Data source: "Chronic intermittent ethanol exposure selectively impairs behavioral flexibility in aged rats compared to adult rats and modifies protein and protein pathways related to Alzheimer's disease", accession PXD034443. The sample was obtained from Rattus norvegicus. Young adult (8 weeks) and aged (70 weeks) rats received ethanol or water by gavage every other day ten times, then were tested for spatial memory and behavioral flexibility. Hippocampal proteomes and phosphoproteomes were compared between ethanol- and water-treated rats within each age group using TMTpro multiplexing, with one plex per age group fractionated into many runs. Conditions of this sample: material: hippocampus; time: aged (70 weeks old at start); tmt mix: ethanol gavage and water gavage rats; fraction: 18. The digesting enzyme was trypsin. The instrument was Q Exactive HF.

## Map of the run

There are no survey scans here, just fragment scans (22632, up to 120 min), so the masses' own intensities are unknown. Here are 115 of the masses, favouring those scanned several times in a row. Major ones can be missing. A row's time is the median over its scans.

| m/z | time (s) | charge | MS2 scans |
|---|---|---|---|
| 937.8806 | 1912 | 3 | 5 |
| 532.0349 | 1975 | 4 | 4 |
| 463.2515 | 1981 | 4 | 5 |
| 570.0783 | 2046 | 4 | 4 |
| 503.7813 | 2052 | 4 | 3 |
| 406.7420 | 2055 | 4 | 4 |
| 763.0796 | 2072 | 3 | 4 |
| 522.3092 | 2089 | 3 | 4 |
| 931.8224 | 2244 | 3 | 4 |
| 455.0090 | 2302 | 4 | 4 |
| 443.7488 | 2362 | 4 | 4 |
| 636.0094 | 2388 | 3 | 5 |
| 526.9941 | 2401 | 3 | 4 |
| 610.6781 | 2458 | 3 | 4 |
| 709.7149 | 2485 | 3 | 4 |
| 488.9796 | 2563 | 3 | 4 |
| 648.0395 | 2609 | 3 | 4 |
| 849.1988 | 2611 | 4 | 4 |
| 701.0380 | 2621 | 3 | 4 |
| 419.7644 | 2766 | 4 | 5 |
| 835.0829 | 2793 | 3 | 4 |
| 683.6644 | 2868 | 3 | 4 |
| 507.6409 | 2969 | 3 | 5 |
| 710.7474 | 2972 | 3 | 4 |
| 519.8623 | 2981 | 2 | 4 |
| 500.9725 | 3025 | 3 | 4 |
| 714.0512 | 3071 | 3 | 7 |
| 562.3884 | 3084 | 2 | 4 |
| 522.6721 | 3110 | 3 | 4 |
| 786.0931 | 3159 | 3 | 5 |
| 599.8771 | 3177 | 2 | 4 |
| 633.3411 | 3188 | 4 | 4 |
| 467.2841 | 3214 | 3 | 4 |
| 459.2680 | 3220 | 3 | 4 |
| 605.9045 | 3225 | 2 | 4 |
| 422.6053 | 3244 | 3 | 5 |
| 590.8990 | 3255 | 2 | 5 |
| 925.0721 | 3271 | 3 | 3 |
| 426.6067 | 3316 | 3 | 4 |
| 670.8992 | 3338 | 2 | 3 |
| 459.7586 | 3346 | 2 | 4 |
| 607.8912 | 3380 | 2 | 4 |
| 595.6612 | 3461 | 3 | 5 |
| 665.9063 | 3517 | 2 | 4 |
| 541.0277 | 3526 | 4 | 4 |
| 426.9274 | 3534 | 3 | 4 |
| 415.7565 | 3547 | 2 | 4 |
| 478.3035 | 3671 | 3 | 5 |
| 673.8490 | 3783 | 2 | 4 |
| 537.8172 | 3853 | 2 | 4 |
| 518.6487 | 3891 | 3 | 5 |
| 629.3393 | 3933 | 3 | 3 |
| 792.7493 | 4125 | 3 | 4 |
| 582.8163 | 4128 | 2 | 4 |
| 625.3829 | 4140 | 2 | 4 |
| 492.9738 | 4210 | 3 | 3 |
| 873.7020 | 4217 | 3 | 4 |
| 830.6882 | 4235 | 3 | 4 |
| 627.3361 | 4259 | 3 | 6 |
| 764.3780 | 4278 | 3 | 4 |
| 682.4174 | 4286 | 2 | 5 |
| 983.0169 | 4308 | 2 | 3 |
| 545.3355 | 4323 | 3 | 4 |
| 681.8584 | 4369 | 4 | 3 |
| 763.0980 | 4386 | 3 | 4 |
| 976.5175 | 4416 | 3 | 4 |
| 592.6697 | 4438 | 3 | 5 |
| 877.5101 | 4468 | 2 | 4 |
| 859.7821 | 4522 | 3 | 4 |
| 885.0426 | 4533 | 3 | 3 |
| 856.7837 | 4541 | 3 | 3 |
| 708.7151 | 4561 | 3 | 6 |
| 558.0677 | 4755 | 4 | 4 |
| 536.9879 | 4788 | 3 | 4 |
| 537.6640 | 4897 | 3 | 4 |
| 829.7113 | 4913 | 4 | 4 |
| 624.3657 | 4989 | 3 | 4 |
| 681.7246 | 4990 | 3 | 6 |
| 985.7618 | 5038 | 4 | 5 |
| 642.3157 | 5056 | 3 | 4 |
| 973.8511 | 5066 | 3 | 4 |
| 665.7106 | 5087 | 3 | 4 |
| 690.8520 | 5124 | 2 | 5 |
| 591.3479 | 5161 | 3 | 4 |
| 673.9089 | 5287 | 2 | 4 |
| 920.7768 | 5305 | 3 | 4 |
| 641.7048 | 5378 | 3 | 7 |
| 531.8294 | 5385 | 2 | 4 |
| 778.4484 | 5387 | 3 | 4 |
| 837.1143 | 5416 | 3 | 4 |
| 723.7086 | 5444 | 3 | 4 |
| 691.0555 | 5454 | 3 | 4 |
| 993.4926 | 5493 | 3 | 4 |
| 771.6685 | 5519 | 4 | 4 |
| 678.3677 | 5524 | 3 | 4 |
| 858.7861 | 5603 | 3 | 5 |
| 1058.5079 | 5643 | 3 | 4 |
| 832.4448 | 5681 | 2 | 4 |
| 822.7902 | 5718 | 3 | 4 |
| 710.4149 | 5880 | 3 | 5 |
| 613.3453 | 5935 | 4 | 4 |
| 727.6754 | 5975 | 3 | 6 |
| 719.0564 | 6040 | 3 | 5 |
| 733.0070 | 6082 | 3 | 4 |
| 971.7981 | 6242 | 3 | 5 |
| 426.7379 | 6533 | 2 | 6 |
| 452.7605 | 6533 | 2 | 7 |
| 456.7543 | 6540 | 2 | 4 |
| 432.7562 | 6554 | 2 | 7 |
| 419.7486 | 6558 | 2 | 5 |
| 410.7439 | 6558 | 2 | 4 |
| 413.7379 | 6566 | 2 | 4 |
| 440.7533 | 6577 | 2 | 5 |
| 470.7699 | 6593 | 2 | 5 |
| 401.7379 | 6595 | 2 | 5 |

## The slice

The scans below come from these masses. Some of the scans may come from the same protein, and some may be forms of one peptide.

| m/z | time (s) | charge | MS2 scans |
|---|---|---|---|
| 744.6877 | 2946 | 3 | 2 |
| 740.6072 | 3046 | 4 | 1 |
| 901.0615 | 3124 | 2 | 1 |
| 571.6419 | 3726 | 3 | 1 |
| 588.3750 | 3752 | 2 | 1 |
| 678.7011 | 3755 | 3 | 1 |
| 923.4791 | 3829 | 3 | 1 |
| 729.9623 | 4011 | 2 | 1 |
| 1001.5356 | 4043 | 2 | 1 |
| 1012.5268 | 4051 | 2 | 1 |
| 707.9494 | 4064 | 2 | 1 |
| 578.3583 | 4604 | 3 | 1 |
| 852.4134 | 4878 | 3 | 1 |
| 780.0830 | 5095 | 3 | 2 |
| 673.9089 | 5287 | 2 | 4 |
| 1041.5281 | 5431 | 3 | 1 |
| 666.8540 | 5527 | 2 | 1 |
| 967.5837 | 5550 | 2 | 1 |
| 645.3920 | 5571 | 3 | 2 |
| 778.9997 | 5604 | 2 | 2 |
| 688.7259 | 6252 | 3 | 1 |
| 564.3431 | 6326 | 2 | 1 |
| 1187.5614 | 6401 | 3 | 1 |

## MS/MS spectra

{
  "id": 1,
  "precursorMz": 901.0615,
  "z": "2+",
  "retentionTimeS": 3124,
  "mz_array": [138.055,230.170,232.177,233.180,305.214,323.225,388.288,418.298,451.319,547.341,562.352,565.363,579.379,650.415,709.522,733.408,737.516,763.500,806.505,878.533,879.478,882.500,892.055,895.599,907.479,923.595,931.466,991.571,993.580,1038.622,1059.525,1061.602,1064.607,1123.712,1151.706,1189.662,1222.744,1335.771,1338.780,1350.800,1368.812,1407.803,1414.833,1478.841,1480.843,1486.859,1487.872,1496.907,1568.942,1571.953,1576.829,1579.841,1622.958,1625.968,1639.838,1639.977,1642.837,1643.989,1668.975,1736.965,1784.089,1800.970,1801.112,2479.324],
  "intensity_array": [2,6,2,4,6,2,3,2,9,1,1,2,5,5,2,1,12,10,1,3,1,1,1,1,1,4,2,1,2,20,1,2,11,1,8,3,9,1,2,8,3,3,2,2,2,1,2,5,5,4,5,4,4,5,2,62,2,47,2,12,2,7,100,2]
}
Rank 1: [+304.2071]-K[+304.2071]WDLAQK[+304.2071]
Estimated confidence: very high, 99%
Peak assignments:
305.214: cleaved tag
451.319: y1
562.352: y2-NH3
579.379: y2
650.415: y3
709.522: a1
737.516: b1
763.500: y4
878.533: y5
892.055: parent-H2O 2+
895.599: a2
923.595: b2
1038.622: b3
1064.607: y6
1123.712: a4
1151.706: b4
1222.744: b5
1350.800: b6
1801.112: parent

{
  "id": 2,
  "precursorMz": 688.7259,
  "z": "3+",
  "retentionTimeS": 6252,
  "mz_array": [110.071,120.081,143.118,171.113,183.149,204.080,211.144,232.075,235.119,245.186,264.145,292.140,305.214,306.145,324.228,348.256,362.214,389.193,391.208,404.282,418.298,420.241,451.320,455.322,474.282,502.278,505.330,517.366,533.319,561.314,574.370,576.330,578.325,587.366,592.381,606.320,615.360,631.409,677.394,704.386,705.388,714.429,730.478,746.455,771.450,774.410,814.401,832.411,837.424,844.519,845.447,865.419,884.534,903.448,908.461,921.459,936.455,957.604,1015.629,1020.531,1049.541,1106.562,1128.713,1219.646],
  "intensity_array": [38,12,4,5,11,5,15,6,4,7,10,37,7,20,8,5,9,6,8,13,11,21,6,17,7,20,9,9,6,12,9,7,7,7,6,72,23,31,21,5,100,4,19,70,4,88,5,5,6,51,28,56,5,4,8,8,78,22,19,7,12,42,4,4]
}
Rank 1: [+304.2071]-DWVC[+57.0215]ALGLVPGHPILL
Estimated confidence: very high, 99%
Peak assignments:
110.071: imm. H
143.118: internal LG-CO
171.113: internal LG
183.149: internal PI-CO
204.080: internal C[+57.0215]A-CO
211.144: internal PI
232.075: internal C[+57.0215]A
235.119: internal HP
245.186: y2
292.140: internal PGH
305.214: cleaved tag
324.228: internal PIL
389.193: internal PGHP
391.208: internal VPGH
420.241: b1
455.322: y4
502.278: internal PGHPI
578.325: a2
592.381: y5
606.320: b2
615.360: internal PGHPIL
677.394: a3
705.388: b3
746.455: y7
837.424: a4
865.419: b4
908.461: a5
936.455: b5
1015.629: y10
1049.541: b6
1106.562: b7
1128.713: y11
1219.646: b8

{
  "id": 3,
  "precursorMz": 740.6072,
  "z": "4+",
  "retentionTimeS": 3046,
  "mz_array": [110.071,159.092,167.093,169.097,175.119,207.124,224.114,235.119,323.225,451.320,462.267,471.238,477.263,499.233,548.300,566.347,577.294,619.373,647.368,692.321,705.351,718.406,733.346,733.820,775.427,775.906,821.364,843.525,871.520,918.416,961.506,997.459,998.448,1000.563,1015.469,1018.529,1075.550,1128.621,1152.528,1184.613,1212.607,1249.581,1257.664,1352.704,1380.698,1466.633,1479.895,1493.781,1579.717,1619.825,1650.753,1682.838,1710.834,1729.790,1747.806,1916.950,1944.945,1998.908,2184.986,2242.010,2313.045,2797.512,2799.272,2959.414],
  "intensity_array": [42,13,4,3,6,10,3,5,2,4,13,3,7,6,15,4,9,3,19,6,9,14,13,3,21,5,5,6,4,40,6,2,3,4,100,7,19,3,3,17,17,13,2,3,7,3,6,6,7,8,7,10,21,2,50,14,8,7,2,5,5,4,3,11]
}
Rank 1: [+304.2071]-GDAVAGWGGHPALGC[+57.0215]PHPPEDDSSLR
Estimated confidence: very high, 99%
Peak assignments:
110.071: imm. H
159.092: imm. W
169.097: internal PA
175.119: y1
207.124: internal HP-CO
235.119: internal HP
462.267: y4
477.263: b2
499.233: y9-H2O 2+
548.300: b3
577.294: y5
619.373: a4
647.368: b4
692.321: y6
718.406: b5
733.820: y13 2+
775.427: b6
775.906: b14 2+
821.364: y7
918.416: y8
961.506: b7
997.459: y9-H2O
998.448: y9-NH3
1015.469: y9
1018.529: b8
1075.550: b9
1152.528: y10
1184.613: a10
1212.607: b10
1249.581: y11
1352.704: a12
1380.698: b12
1466.633: y13
1493.781: b13
1579.717: y14
1650.753: y15
1682.838: a15
1710.834: b15
1729.790: y16-H2O
1747.806: y16
1916.950: a17
1944.945: b17
1998.908: y19
2184.986: y20
2242.010: y21
2313.045: y22
2959.414: parent

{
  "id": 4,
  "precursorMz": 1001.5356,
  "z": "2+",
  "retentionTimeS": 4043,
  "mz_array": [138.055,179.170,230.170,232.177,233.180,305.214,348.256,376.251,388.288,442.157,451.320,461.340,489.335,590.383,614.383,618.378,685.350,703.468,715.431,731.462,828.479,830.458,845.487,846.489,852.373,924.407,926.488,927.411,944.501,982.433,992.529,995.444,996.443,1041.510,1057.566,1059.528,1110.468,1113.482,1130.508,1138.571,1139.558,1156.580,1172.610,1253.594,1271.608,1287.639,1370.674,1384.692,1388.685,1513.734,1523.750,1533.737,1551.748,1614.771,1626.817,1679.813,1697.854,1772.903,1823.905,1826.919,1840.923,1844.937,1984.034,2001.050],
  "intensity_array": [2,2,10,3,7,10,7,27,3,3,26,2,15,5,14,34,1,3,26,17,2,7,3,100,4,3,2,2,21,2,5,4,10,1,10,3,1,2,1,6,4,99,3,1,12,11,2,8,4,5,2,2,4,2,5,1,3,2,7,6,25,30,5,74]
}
Rank 1: [+304.2071]-ALELDPDNDTYK[+304.2071]
Estimated confidence: very high, 99%
Peak assignments:
305.214: cleaved tag
348.256: a1
376.251: b1
442.157: internal DPDN
451.320: y1
461.340: a2
489.335: b2
590.383: a3
614.383: y2
618.378: b3
703.468: a4
715.431: y3
731.462: b4
828.479: b5-H2O
830.458: y4
846.489: b5
926.488: y5-H2O
944.501: y5
992.529: parent-H2O 2+
1041.510: y6-H2O
1059.528: y6
1138.571: y7-H2O
1139.558: y7-NH3
1156.580: y7
1172.610: b8
1253.594: y8-H2O
1271.608: y8
1287.639: b9
1370.674: b10-H2O
1384.692: y9
1388.685: b10
1513.734: y10
1523.750: a11
1533.737: b11-H2O
1551.748: b11
1626.817: y11

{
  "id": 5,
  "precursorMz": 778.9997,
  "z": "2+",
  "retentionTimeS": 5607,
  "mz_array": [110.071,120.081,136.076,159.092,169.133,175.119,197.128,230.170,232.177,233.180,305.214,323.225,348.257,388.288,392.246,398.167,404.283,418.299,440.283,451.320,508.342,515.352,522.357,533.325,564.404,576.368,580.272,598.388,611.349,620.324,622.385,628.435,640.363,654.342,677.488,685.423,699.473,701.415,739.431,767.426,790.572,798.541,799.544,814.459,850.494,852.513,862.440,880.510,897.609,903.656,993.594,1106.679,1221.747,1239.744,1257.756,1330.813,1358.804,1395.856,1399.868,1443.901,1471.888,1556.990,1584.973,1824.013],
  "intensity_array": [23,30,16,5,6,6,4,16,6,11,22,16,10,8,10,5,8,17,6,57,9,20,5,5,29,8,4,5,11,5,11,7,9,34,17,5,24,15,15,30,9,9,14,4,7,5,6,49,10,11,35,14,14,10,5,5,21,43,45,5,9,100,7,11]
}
Rank 1: [+304.2071]-SFDLLILK[+304.2071]
Estimated confidence: very high, 99%
Peak assignments:
120.081: imm. F
305.214: cleaved tag
392.246: b1
451.320: y1
564.404: y2
654.342: b3
677.488: y3
739.431: a4
767.426: b4
790.572: y4
852.513: a5
880.510: b5
903.656: y5
993.594: b6
1106.679: b7
1556.990: parent

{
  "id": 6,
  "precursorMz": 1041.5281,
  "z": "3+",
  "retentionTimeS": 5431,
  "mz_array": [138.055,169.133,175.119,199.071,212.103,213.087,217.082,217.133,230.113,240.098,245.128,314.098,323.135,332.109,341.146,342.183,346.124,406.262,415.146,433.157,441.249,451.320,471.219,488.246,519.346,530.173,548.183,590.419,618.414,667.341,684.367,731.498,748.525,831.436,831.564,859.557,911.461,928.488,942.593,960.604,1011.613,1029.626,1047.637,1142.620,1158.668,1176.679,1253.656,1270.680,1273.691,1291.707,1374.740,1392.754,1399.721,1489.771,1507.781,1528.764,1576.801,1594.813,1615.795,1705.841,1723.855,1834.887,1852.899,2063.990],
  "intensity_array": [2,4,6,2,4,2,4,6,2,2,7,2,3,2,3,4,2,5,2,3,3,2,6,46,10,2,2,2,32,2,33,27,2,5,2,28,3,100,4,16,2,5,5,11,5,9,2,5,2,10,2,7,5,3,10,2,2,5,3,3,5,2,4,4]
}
Rank 1: [+304.2071]-TLVLQTSEDTDSEEQTLPFPVPSER
Estimated confidence: very high, 99%
Peak assignments:
175.119: y1
199.071: internal SE-H2O
212.103: internal QT-H2O
217.082: internal SE
217.133: internal PF-CO
230.113: internal QT
245.128: internal PF
314.098: internal SED-H2O
332.109: internal SED
342.183: internal PFP
346.124: internal EDT
406.262: b1
433.157: internal TSED
441.249: internal PFPV
471.219: y4-NH3
488.246: y4
519.346: b2
590.419: a3
618.414: b3
667.341: y6-NH3
684.367: y6
731.498: b4
831.436: y7
831.564: a5
859.557: b5
911.461: y8-NH3
928.488: y8
942.593: b6-H2O
960.604: b6
1029.626: b7-H2O
1047.637: b7
1142.620: y10
1158.668: b8-H2O
1176.679: b8
1253.656: y11-NH3
1270.680: y11
1273.691: b9-H2O
1291.707: b9
1374.740: b10-H2O
1392.754: b10
1399.721: y12
1489.771: b11-H2O
1507.781: b11
1528.764: y13
1576.801: b12-H2O
1594.813: b12
1615.795: y14
1705.841: b13-H2O
1723.855: b13
1834.887: b14-H2O
1852.899: b14
2063.990: b16-H2O

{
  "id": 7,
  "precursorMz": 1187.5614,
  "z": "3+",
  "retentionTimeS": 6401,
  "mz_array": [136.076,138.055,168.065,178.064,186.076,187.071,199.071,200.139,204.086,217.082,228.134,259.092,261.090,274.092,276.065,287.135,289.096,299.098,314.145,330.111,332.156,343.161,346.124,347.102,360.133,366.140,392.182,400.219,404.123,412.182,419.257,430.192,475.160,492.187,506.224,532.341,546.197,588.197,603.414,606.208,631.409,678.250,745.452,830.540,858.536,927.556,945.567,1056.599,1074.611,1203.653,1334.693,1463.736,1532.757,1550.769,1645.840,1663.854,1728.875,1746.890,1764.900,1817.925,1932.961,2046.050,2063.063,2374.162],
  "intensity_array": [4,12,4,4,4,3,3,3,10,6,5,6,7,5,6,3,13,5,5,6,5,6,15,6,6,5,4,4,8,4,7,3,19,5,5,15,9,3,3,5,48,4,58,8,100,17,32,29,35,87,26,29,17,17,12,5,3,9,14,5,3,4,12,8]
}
Rank 1: [+304.2071]-NLVNISEEMESLTANIDYINDSIADC[+57.0215]QAN
Estimated confidence: very high, 99%
Peak assignments:
136.076: imm. Y
187.071: y2-NH3
199.071: internal SE-H2O
200.139: internal NI-CO
217.082: internal SE
228.134: internal NI
259.092: internal EE
261.090: internal EM
276.065: internal DC[+57.0215]
287.135: internal TAN
289.096: internal C[+57.0215]Q
314.145: y3-H2O
332.156: y3
343.161: internal NID
346.124: internal SEE
347.102: internal ADC[+57.0215]
360.133: internal C[+57.0215]QA
392.182: internal IDY
400.219: internal LTAN
404.123: internal DC[+57.0215]Q
419.257: b1
430.192: internal INDS
475.160: y4-NH3
492.187: y4
506.224: internal NIDY
532.341: b2
603.414: a3
631.409: b3
678.250: y6
745.452: b4
830.540: a5
858.536: b5
927.556: b6-H2O
945.567: b6
1056.599: b7-H2O
1074.611: b7
1203.653: b8
1334.693: b9
1463.736: b10
1532.757: b11-H2O
1550.769: b11
1645.840: b12-H2O
1663.854: b12
1746.890: b13-H2O
1764.900: b13
1817.925: b14-H2O
1932.961: b15-NH3
2046.050: b16-NH3
2063.063: b16

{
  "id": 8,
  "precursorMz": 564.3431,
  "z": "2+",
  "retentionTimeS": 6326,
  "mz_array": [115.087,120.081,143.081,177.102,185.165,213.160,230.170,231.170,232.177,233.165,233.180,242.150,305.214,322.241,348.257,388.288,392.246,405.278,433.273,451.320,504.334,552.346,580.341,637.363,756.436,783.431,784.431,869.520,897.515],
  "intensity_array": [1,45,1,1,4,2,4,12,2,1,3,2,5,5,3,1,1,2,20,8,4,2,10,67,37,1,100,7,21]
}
Rank 1: [+304.2071]-QFGFIVL
Estimated confidence: high, 95%
Peak assignments:
120.081: imm. F
213.160: y2-H2O
231.170: y2
305.214: cleaved tag
405.278: a1
433.273: b1
552.346: a2
580.341: b2
637.363: b3
756.436: a4
784.431: b4
869.520: a5
897.515: b5

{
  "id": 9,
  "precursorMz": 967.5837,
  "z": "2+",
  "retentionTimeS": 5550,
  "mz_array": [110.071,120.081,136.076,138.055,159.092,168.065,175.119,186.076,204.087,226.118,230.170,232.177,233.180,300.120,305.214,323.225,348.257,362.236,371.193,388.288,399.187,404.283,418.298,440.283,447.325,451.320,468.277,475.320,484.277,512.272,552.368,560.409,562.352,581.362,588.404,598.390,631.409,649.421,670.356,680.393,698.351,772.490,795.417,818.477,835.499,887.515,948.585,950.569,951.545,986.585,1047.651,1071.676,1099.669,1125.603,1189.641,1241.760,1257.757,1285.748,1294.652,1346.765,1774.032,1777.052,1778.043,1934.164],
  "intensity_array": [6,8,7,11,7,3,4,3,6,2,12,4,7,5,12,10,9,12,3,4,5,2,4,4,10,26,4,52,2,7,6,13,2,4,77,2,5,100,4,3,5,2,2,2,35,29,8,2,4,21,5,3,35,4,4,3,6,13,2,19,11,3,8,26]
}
Rank 1: [+304.2071]-GLIPSDVLWPTK[+304.2071]
Estimated confidence: very high, 99%
Peak assignments:
159.092: imm. W
300.120: internal PSD
305.214: cleaved tag
362.236: b1
399.187: internal PSDV
447.325: a2
451.320: y1
475.320: b2
512.272: internal PSDVL
552.368: y2
560.409: a3
588.404: b3
631.409: y3-H2O
649.421: y3
698.351: internal PSDVLW
772.490: b5
818.477: y4-NH3
835.499: y4
887.515: b6
948.585: y5
986.585: b7
1047.651: y6
1071.676: a8
1099.669: b8
1257.757: a9
1285.748: b9
1346.765: y9
1934.164: parent

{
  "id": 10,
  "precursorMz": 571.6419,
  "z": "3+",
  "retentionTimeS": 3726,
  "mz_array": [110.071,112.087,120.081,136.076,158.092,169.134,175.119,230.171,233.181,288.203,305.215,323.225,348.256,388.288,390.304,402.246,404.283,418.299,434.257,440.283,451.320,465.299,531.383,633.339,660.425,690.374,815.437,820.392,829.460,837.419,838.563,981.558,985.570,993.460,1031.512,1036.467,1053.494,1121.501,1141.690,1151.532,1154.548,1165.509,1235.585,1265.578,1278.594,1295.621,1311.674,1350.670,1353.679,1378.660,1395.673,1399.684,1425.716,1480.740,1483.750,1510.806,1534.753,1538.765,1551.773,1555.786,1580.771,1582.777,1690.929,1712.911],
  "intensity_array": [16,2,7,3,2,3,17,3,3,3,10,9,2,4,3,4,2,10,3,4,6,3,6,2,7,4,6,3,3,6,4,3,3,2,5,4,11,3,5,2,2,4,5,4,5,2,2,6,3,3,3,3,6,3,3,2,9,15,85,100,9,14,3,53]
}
Rank 1: [+304.2071]-LLESEAVNENLR plus a sodium ion in place of a proton (+21.982 Da), site not determined
Estimated confidence: high, 90%
Peak assignments:
112.087: imm. R-NH3
158.092: y1-NH3
175.119: y1
288.203: y2
305.215: cleaved tag
390.304: a1
402.246: y3
418.299: b1
531.383: b2
660.425: b3
815.437: y7
1036.467: y9-NH3
1053.494: y9
1165.509: y10-NH3
1278.594: y11-NH3
1295.621: y11
1311.674: b9
1425.716: b10
1712.911: parent

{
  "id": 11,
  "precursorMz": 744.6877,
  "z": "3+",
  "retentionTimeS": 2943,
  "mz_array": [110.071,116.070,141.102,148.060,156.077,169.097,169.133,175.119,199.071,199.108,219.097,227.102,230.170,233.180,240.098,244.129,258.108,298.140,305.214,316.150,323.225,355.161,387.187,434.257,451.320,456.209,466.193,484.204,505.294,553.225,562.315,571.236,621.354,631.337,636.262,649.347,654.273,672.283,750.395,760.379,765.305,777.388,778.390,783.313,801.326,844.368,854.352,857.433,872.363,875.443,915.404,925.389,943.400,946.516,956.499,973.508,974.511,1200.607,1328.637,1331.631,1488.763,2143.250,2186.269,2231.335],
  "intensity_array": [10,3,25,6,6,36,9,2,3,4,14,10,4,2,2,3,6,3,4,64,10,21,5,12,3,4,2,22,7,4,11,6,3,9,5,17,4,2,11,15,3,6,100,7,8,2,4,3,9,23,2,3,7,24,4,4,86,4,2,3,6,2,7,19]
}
Rank 1: [+304.2071]-EAGSEPVPEQESTEAAPAE
Estimated confidence: very high, 99%
Peak assignments:
141.102: internal AP-CO
148.060: y1
169.097: internal AP
199.108: internal EP-CO
219.097: y2
227.102: internal EP
240.098: internal EQ-H2O
258.108: internal EQ
298.140: y3-H2O
305.214: cleaved tag
316.150: y3
355.161: internal PEQ
387.187: y4
434.257: b1
484.204: internal PEQE
505.294: b2
562.315: b3
571.236: internal PEQES
621.354: a4
631.337: b4-H2O
649.347: b4
672.283: internal PEQEST
750.395: a5
760.379: b5-H2O
778.390: b5
857.433: b6-H2O
875.443: b6
946.516: a7
956.499: b7-H2O
974.511: b7
1200.607: b9

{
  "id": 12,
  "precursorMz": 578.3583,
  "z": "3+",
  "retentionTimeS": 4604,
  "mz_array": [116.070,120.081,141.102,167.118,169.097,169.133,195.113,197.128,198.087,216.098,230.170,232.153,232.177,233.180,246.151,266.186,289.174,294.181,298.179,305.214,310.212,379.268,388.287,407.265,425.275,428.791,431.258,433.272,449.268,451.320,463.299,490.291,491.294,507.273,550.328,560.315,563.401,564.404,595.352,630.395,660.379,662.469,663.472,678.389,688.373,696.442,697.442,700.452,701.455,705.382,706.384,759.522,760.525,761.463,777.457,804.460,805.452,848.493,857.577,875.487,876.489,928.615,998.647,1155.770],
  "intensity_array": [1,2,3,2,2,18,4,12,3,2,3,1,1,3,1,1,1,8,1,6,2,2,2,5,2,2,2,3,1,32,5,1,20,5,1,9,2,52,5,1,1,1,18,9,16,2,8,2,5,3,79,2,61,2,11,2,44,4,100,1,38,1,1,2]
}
Rank 1: [+304.2071]-WSQVAPPVLK[+304.2071]
Estimated confidence: very high, 99%
Peak assignments:
141.102: internal AP-CO
167.118: internal PP-CO
169.097: internal AP
169.133: internal PV-CO
195.113: internal PP
197.128: internal PV
198.087: internal SQ-H2O
216.098: internal SQ
294.181: internal PPV
305.214: cleaved tag
310.212: internal PVL
407.265: internal PPVL
451.320: y1
463.299: a1
491.294: b1
550.328: a2
560.315: b2-H2O
564.404: y2
663.472: y3
678.389: a3
688.373: b3-H2O
706.384: b3
760.525: y4
777.457: a4
805.452: b4
848.493: a5
857.577: y5
876.489: b5
928.615: y6

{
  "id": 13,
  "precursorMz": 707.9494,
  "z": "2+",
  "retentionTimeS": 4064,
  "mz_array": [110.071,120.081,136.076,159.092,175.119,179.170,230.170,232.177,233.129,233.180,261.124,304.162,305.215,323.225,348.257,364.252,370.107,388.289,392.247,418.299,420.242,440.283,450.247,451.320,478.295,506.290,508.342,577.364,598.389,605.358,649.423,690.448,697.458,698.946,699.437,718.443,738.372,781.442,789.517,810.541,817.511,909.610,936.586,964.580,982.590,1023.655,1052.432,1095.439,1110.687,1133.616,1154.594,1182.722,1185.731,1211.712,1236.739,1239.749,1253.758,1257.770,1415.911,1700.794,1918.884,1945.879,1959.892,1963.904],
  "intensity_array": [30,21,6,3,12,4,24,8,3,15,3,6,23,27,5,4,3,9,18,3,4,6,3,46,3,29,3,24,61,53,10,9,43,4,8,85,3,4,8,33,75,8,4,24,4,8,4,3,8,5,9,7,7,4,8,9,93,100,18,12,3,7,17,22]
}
Rank 1: [+304.2071]-SNVLVFK[+304.2071]
Estimated confidence: very high, 99%
Peak assignments:
120.081: imm. F
305.215: cleaved tag
364.252: a1
392.247: b1
451.320: y1
478.295: a2
506.290: b2
577.364: a3
598.389: y2
605.358: b3
690.448: a4
697.458: y3
698.946: parent-H2O 2+
699.437: parent-NH3 2+
718.443: b4
789.517: a5
810.541: y4
817.511: b5
909.610: y5
936.586: a6
964.580: b6
1023.655: y6

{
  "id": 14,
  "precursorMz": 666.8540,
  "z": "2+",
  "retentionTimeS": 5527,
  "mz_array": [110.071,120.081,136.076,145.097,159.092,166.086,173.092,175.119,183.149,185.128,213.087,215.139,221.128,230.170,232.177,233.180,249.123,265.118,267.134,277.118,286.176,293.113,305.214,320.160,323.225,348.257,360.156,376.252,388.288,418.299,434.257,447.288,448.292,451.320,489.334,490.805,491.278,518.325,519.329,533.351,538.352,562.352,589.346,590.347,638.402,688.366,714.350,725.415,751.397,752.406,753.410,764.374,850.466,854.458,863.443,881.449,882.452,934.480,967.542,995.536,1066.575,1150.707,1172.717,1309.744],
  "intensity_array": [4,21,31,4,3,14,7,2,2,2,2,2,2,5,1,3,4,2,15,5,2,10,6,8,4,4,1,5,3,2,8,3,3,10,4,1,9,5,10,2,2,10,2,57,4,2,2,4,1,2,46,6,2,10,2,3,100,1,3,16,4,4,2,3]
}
Rank 1: [+304.2071]-EGVYELATF
Estimated confidence: very high, 99%
Peak assignments:
120.081: imm. F
136.076: imm. Y
145.097: internal AT-CO
166.086: y1
173.092: internal AT
185.128: internal LA
249.123: y2-H2O
265.118: internal YE-CO
267.134: y2
286.176: internal LAT
293.113: internal YE
305.214: cleaved tag
320.160: y3-H2O
434.257: b1
491.278: b2
562.352: a3
590.347: b3
725.415: a4
753.410: b4
854.458: a5
882.452: b5
967.542: a6
995.536: b6
1066.575: b7

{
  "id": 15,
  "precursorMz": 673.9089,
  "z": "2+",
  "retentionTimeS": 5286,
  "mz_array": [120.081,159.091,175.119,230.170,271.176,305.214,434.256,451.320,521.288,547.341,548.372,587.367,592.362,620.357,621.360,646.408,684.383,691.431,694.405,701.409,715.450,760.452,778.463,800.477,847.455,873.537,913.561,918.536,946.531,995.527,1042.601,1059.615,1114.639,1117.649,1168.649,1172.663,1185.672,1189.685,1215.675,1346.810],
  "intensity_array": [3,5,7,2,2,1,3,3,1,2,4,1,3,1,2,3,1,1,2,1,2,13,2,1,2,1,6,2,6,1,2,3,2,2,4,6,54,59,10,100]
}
Rank 1: [+304.2071]-ELVNWLIR
Estimated confidence: very high, 99%
Peak assignments:
159.091: imm. W
175.119: y1
271.176: y2-NH3
305.214: cleaved tag
434.256: b1
547.341: b2
587.367: y4
646.408: b3
684.383: y5-NH3
701.409: y5
760.452: b4
800.477: y6
913.561: y7
918.536: a5
946.531: b5
1059.615: b6
1346.810: parent

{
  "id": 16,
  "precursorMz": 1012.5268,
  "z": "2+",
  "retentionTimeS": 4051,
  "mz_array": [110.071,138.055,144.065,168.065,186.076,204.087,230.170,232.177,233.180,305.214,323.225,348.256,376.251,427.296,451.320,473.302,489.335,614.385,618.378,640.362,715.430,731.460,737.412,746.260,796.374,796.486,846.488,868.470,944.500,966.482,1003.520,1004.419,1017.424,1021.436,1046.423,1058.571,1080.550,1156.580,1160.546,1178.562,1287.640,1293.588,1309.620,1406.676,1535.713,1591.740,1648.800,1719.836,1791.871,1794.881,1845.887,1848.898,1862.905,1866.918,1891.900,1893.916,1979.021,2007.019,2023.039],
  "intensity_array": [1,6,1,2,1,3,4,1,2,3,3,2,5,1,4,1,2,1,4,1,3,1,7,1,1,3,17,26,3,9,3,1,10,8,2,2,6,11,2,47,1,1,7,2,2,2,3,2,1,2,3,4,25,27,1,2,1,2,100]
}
Relative to scan 4, this peptide measures about 21.98 Da heavier. The peaks in common include that scan's b2, b3, b4, b5, y1, y2, y3 and y5. Shifted by that mass: scan 4's b9 to 1309.620, y7 to 1178.562, y8 to 1293.588, y9 to 1406.676, y10 to 1535.713.
Rank 1: [+304.2071]-ALELDPDNDTYK[+304.2071] with a sodium ion in place of a proton (+21.982 Da); the site is not settled
Estimated confidence: high, 90%
Peak assignments:
305.214: cleaved tag
348.256: a1
376.251: b1
451.320: y1
489.335: b2
614.385: y2
618.378: b3
715.430: y3
731.460: b4
846.488: b5
944.500: y5
1003.520: parent-H2O 2+
1080.550: b7
1160.546: y7-H2O
1178.562: y7
1293.588: y8
1309.620: b9
1406.676: y9
1535.713: y10
1648.800: y11

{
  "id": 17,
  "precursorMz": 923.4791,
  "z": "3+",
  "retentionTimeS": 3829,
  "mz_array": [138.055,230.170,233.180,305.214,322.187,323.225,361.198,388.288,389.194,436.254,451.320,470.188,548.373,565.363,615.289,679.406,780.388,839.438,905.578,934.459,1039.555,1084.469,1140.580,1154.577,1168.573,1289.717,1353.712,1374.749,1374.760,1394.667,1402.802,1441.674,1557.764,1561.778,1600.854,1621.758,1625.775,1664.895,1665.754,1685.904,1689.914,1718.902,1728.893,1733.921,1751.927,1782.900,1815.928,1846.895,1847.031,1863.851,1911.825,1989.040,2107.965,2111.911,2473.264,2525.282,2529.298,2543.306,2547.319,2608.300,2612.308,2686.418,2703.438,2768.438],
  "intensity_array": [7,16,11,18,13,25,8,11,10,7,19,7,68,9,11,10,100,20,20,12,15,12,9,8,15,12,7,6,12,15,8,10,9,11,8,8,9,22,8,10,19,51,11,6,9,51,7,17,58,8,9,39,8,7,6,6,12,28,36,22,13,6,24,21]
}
Rank 1: [+304.2071]-C[+57.0215]LSDPGPHPEPGEGEPFIPK[+304.2071]
Estimated confidence: high, 90%
Peak assignments:
305.214: cleaved tag
389.194: internal PGPH
451.320: y1
470.188: internal PGEGE
548.373: y2
615.289: internal PGPHPE
780.388: b4
905.578: y5
934.459: b6
1140.580: a8
1168.573: b8
1374.760: y10
1394.667: b10
1600.854: y12
1863.851: b15
1989.040: y16
2107.965: b17

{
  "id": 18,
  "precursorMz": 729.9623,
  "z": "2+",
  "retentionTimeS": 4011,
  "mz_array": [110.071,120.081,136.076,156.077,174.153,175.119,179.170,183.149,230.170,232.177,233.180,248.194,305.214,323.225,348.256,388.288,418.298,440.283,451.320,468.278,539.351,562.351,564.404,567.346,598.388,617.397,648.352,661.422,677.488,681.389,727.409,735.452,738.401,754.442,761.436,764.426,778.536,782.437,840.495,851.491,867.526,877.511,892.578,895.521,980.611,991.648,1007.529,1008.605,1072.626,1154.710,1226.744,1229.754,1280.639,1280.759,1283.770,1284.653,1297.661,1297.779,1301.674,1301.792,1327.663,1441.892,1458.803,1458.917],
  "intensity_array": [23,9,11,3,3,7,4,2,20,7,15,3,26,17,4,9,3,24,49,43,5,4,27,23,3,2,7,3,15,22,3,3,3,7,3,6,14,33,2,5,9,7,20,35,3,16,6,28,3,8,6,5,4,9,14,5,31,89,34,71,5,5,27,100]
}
Rank 1: [+304.2071]-YVNTLLK[+304.2071]
Estimated confidence: very high, 99%
Peak assignments:
136.076: imm. Y
305.214: cleaved tag
440.283: a1
451.320: y1
468.278: b1
539.351: a2
564.404: y2
567.346: b2
677.488: y3
681.389: b3
754.442: a4
764.426: b4-H2O
778.536: y4
782.437: b4
867.526: a5
877.511: b5-H2O
892.578: y5
895.521: b5
980.611: a6
991.648: y6
1008.605: b6
1458.917: parent

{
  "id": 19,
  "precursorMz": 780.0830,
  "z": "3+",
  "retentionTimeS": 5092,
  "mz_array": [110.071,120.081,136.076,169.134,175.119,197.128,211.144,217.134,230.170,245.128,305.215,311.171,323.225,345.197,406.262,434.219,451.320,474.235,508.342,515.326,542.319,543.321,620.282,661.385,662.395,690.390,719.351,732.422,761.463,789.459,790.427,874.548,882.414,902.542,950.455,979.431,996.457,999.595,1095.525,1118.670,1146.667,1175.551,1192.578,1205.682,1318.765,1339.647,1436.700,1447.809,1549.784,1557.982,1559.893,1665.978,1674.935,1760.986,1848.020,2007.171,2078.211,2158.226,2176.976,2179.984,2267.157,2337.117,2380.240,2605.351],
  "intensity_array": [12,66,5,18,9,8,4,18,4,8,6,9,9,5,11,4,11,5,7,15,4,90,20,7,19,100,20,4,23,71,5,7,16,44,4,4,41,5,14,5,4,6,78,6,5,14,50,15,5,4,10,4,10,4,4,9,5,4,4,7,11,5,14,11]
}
Rank 1: [+304.2071]-THFVLPFPVNYVGEC[+57.0215]VR
Estimated confidence: very high, 99%
Peak assignments:
110.071: imm. H
120.081: imm. F
136.076: imm. Y
169.134: internal PV-CO
175.119: y1
197.128: internal PV
211.144: internal LP
217.134: internal PF-CO
245.128: internal PF
305.215: cleaved tag
311.171: internal PVN
406.262: b1
434.219: y3
474.235: internal PVNY
515.326: a2
543.321: b2
620.282: y5
662.395: a3
690.390: b3
719.351: y6
761.463: a4
789.459: b4
874.548: a5
882.414: y7
902.542: b5
979.431: y8-NH3
996.457: y8
999.595: b6
1095.525: y9
1118.670: a7
1146.667: b7
1175.551: y10-NH3
1192.578: y10
1339.647: y11
1436.700: y12
1549.784: y13

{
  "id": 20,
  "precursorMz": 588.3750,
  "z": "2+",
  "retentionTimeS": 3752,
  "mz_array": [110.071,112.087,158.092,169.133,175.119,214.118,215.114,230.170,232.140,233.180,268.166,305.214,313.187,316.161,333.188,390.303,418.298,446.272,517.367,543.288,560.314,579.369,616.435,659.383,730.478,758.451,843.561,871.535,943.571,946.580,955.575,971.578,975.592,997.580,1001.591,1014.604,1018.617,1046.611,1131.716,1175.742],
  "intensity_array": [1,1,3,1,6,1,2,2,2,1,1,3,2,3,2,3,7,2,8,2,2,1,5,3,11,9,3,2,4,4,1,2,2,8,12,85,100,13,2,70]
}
Rank 1: [+304.2071]-IVVNLTGR
Estimated confidence: very high, 99%
Peak assignments:
112.087: imm. R-NH3
158.092: y1-NH3
175.119: y1
215.114: y2-NH3
232.140: y2
305.214: cleaved tag
316.161: y3-NH3
333.188: y3
390.303: a1
418.298: b1
446.272: y4
517.367: b2
543.288: y5-NH3
560.314: y5
579.369: parent-H2O 2+
616.435: b3
659.383: y6
730.478: b4
758.451: y7
843.561: b5
1175.742: parent

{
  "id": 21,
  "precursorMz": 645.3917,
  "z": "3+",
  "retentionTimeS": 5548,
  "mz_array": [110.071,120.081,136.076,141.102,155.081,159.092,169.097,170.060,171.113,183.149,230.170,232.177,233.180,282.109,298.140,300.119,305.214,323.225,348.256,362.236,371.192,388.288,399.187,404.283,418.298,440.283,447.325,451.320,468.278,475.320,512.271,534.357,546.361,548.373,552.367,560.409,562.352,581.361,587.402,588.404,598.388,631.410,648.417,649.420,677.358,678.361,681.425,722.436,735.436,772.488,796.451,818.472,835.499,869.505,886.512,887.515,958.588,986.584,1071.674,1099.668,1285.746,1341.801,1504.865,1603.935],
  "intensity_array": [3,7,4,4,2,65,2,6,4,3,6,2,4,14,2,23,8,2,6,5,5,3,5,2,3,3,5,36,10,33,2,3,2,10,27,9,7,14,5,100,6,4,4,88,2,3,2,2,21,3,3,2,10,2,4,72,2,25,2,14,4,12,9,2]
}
Same neutral mass as scan 9, at another charge and at about the same time. Recurring here: that scan's b6, b7, b8, b9, y1, y2, y3 and y4.
Rank 1: [+304.2071]-GLIPSDVLWPTK[+304.2071]
Estimated confidence: very high, 99%
Peak assignments:
159.092: imm. W
282.109: internal PSD-H2O
300.119: internal PSD
305.214: cleaved tag
362.236: b1
399.187: internal PSDV
447.325: a2
451.320: y1
475.320: b2
512.271: internal PSDVL
534.357: y2-H2O
552.367: y2
560.409: a3
588.404: b3
631.410: y3-H2O
649.420: y3
772.488: b5
818.472: y4-NH3
835.499: y4
869.505: b6-H2O
887.515: b6
958.588: a7
986.584: b7
1071.674: a8
1099.668: b8
1285.746: b9

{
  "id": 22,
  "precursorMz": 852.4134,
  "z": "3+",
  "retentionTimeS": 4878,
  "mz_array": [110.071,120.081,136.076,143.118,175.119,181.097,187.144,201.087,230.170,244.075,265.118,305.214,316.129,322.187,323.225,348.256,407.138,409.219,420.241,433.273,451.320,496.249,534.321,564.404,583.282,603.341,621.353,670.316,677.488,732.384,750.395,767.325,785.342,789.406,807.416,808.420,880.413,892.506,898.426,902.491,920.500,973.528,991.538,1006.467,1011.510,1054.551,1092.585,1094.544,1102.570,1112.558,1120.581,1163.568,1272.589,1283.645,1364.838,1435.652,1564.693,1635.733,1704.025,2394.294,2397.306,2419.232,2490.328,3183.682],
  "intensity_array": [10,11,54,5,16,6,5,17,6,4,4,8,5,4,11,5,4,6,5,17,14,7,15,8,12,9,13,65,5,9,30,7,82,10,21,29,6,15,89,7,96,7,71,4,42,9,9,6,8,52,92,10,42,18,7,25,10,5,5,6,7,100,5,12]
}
Rank 1: [+304.2071]-QTSEGLAEYC[+57.0215]TLIDSSSSFR
Estimated confidence: very high, 99%
Peak assignments:
120.081: imm. F
136.076: imm. Y
175.119: y1
201.087: internal AE
305.214: cleaved tag
322.187: y2
409.219: y3
433.273: b1
496.249: y4
534.321: b2
583.282: y5
603.341: b3-H2O
621.353: b3
670.316: y6
732.384: b4-H2O
750.395: b4
767.325: y7-H2O
785.342: y7
789.406: b5-H2O
807.416: b5
880.413: y8-H2O
892.506: a6
898.426: y8
902.491: b6-H2O
920.500: b6
973.528: b7-H2O
991.538: b7
1011.510: y9
1092.585: a8
1094.544: y10-H2O
1102.570: b8-H2O
1112.558: y10
1120.581: b8
1272.589: y11
1283.645: b9
1435.652: y12
1564.693: y13
1635.733: y14

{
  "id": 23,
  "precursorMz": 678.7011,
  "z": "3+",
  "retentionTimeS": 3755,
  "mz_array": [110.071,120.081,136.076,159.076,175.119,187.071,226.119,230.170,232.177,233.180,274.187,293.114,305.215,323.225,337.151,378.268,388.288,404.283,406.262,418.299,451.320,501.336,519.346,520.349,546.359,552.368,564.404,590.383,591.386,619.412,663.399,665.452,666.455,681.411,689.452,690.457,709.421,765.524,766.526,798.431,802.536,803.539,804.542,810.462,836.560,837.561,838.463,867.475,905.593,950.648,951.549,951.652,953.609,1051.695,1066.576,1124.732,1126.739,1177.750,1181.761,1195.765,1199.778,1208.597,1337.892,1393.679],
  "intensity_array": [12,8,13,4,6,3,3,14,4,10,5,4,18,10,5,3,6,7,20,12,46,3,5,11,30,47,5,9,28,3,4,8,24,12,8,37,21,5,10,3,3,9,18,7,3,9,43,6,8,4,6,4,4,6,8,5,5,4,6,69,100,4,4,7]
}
Rank 1: [+304.2071]-LQYEIDTGEETK[+304.2071]
Estimated confidence: very high, 99%
Peak assignments:
136.076: imm. Y
305.215: cleaved tag
418.299: b1
451.320: y1
546.359: b2
552.368: y2
663.399: y3-H2O
681.411: y3
709.421: b3
838.463: b4
867.475: y5
951.549: b5
1066.576: b6
Likely also present: [+304.2071]-TLAVITK[+304.2071] [z=2] - b2 519.346, b3 590.383, y3 665.452, b4 689.452, b5 802.536

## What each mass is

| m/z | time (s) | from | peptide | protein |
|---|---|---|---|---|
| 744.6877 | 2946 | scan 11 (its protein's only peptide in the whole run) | [+304.2071]-EAGSEPVPEQESTEAAPAE | Fip1l1 (rests on one peptide) |
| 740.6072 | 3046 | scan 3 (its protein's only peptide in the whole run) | [+304.2071]-GDAVAGWGGHPALGC[+57.0215]PHPPEDDSSLR | Lmtk3 (rests on one peptide) |
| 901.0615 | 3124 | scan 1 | [+304.2071]-K[+304.2071]WDLAQK[+304.2071] | Kif21a |
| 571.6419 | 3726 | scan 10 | [+304.2071]-LLESEAVNENLR and a sodium ion in place of a proton (+21.982 Da), position not fixed by the fragments | Kif21a |
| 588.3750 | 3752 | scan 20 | [+304.2071]-IVVNLTGR | Rps15a |
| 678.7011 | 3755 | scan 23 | [+304.2071]-LQYEIDTGEETK[+304.2071] | Hspa14 |
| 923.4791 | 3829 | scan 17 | [+304.2071]-C[+57.0215]LSDPGPHPEPGEGEPFIPK[+304.2071] | Slc9a1 |
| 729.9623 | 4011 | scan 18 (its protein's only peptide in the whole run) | [+304.2071]-YVNTLLK[+304.2071] | Ipo13 (rests on one peptide) |
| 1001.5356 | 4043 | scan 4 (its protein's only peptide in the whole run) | [+304.2071]-ALELDPDNDTYK[+304.2071] | Sgta (rests on one peptide) |
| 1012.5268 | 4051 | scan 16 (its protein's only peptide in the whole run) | [+304.2071]-ALELDPDNDTYK[+304.2071] with a sodium ion in place of a proton (+21.982 Da); the site is not settled | Sgta (rests on one peptide) |
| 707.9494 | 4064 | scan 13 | [+304.2071]-SNVLVFK[+304.2071] | Hspa14 |
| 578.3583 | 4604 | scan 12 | [+304.2071]-WSQVAPPVLK[+304.2071] | Emc1 |
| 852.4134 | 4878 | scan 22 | [+304.2071]-QTSEGLAEYC[+57.0215]TLIDSSSSFR | Rapgef1 |
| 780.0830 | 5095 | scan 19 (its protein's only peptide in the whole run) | [+304.2071]-THFVLPFPVNYVGEC[+57.0215]VR | Pitrm1 (rests on one peptide) |
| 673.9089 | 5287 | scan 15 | [+304.2071]-ELVNWLIR | Pikfyve |
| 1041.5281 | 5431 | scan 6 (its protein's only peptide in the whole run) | [+304.2071]-TLVLQTSEDTDSEEQTLPFPVPSER | Trim9 (rests on one peptide) |
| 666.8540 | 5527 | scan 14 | [+304.2071]-EGVYELATF | Nipsnap3b |
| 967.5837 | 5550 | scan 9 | [+304.2071]-GLIPSDVLWPTK[+304.2071] | Pikfyve |
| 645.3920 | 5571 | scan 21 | [+304.2071]-GLIPSDVLWPTK[+304.2071] | Pikfyve |
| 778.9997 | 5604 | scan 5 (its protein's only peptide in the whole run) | [+304.2071]-SFDLLILK[+304.2071] | Thoc2 (rests on one peptide) |
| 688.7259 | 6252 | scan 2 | [+304.2071]-DWVC[+57.0215]ALGLVPGHPILL | Kif21a |
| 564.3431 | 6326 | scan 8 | [+304.2071]-QFGFIVL | Rps15a |
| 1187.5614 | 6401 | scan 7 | [+304.2071]-NLVNISEEMESLTANIDYINDSIADC[+57.0215]QAN | Kif21a |

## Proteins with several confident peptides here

- Scans 1, 2, 7 and 10: 4 peptides of Kinesin-like protein KIF21A (Kif21a, D3ZCG2). These scans cover residues 493-504, 983-1011, 1565-1571 and 1583-1598 of its 1672 residues.
- Scans 8 and 20: 2 peptides of Small ribosomal subunit protein uS8 (Rps15a, P62246). These scans cover residues 61-68 and 98-104 of its 130 residues.
- Scans 9, 15 and 21: 2 peptides of 1-phosphatidylinositol 3-phosphate 5-kinase (Pikfyve, A0A8I5YBG1). These scans cover residues 421-428 and 1226-1237 of its 2129 residues.
- Scans 13 and 23: 2 peptides of Heat shock 70 kDa protein 14 (Hspa14, Q6AYB4). These scans cover residues 98-109 and 191-197 of its 509 residues.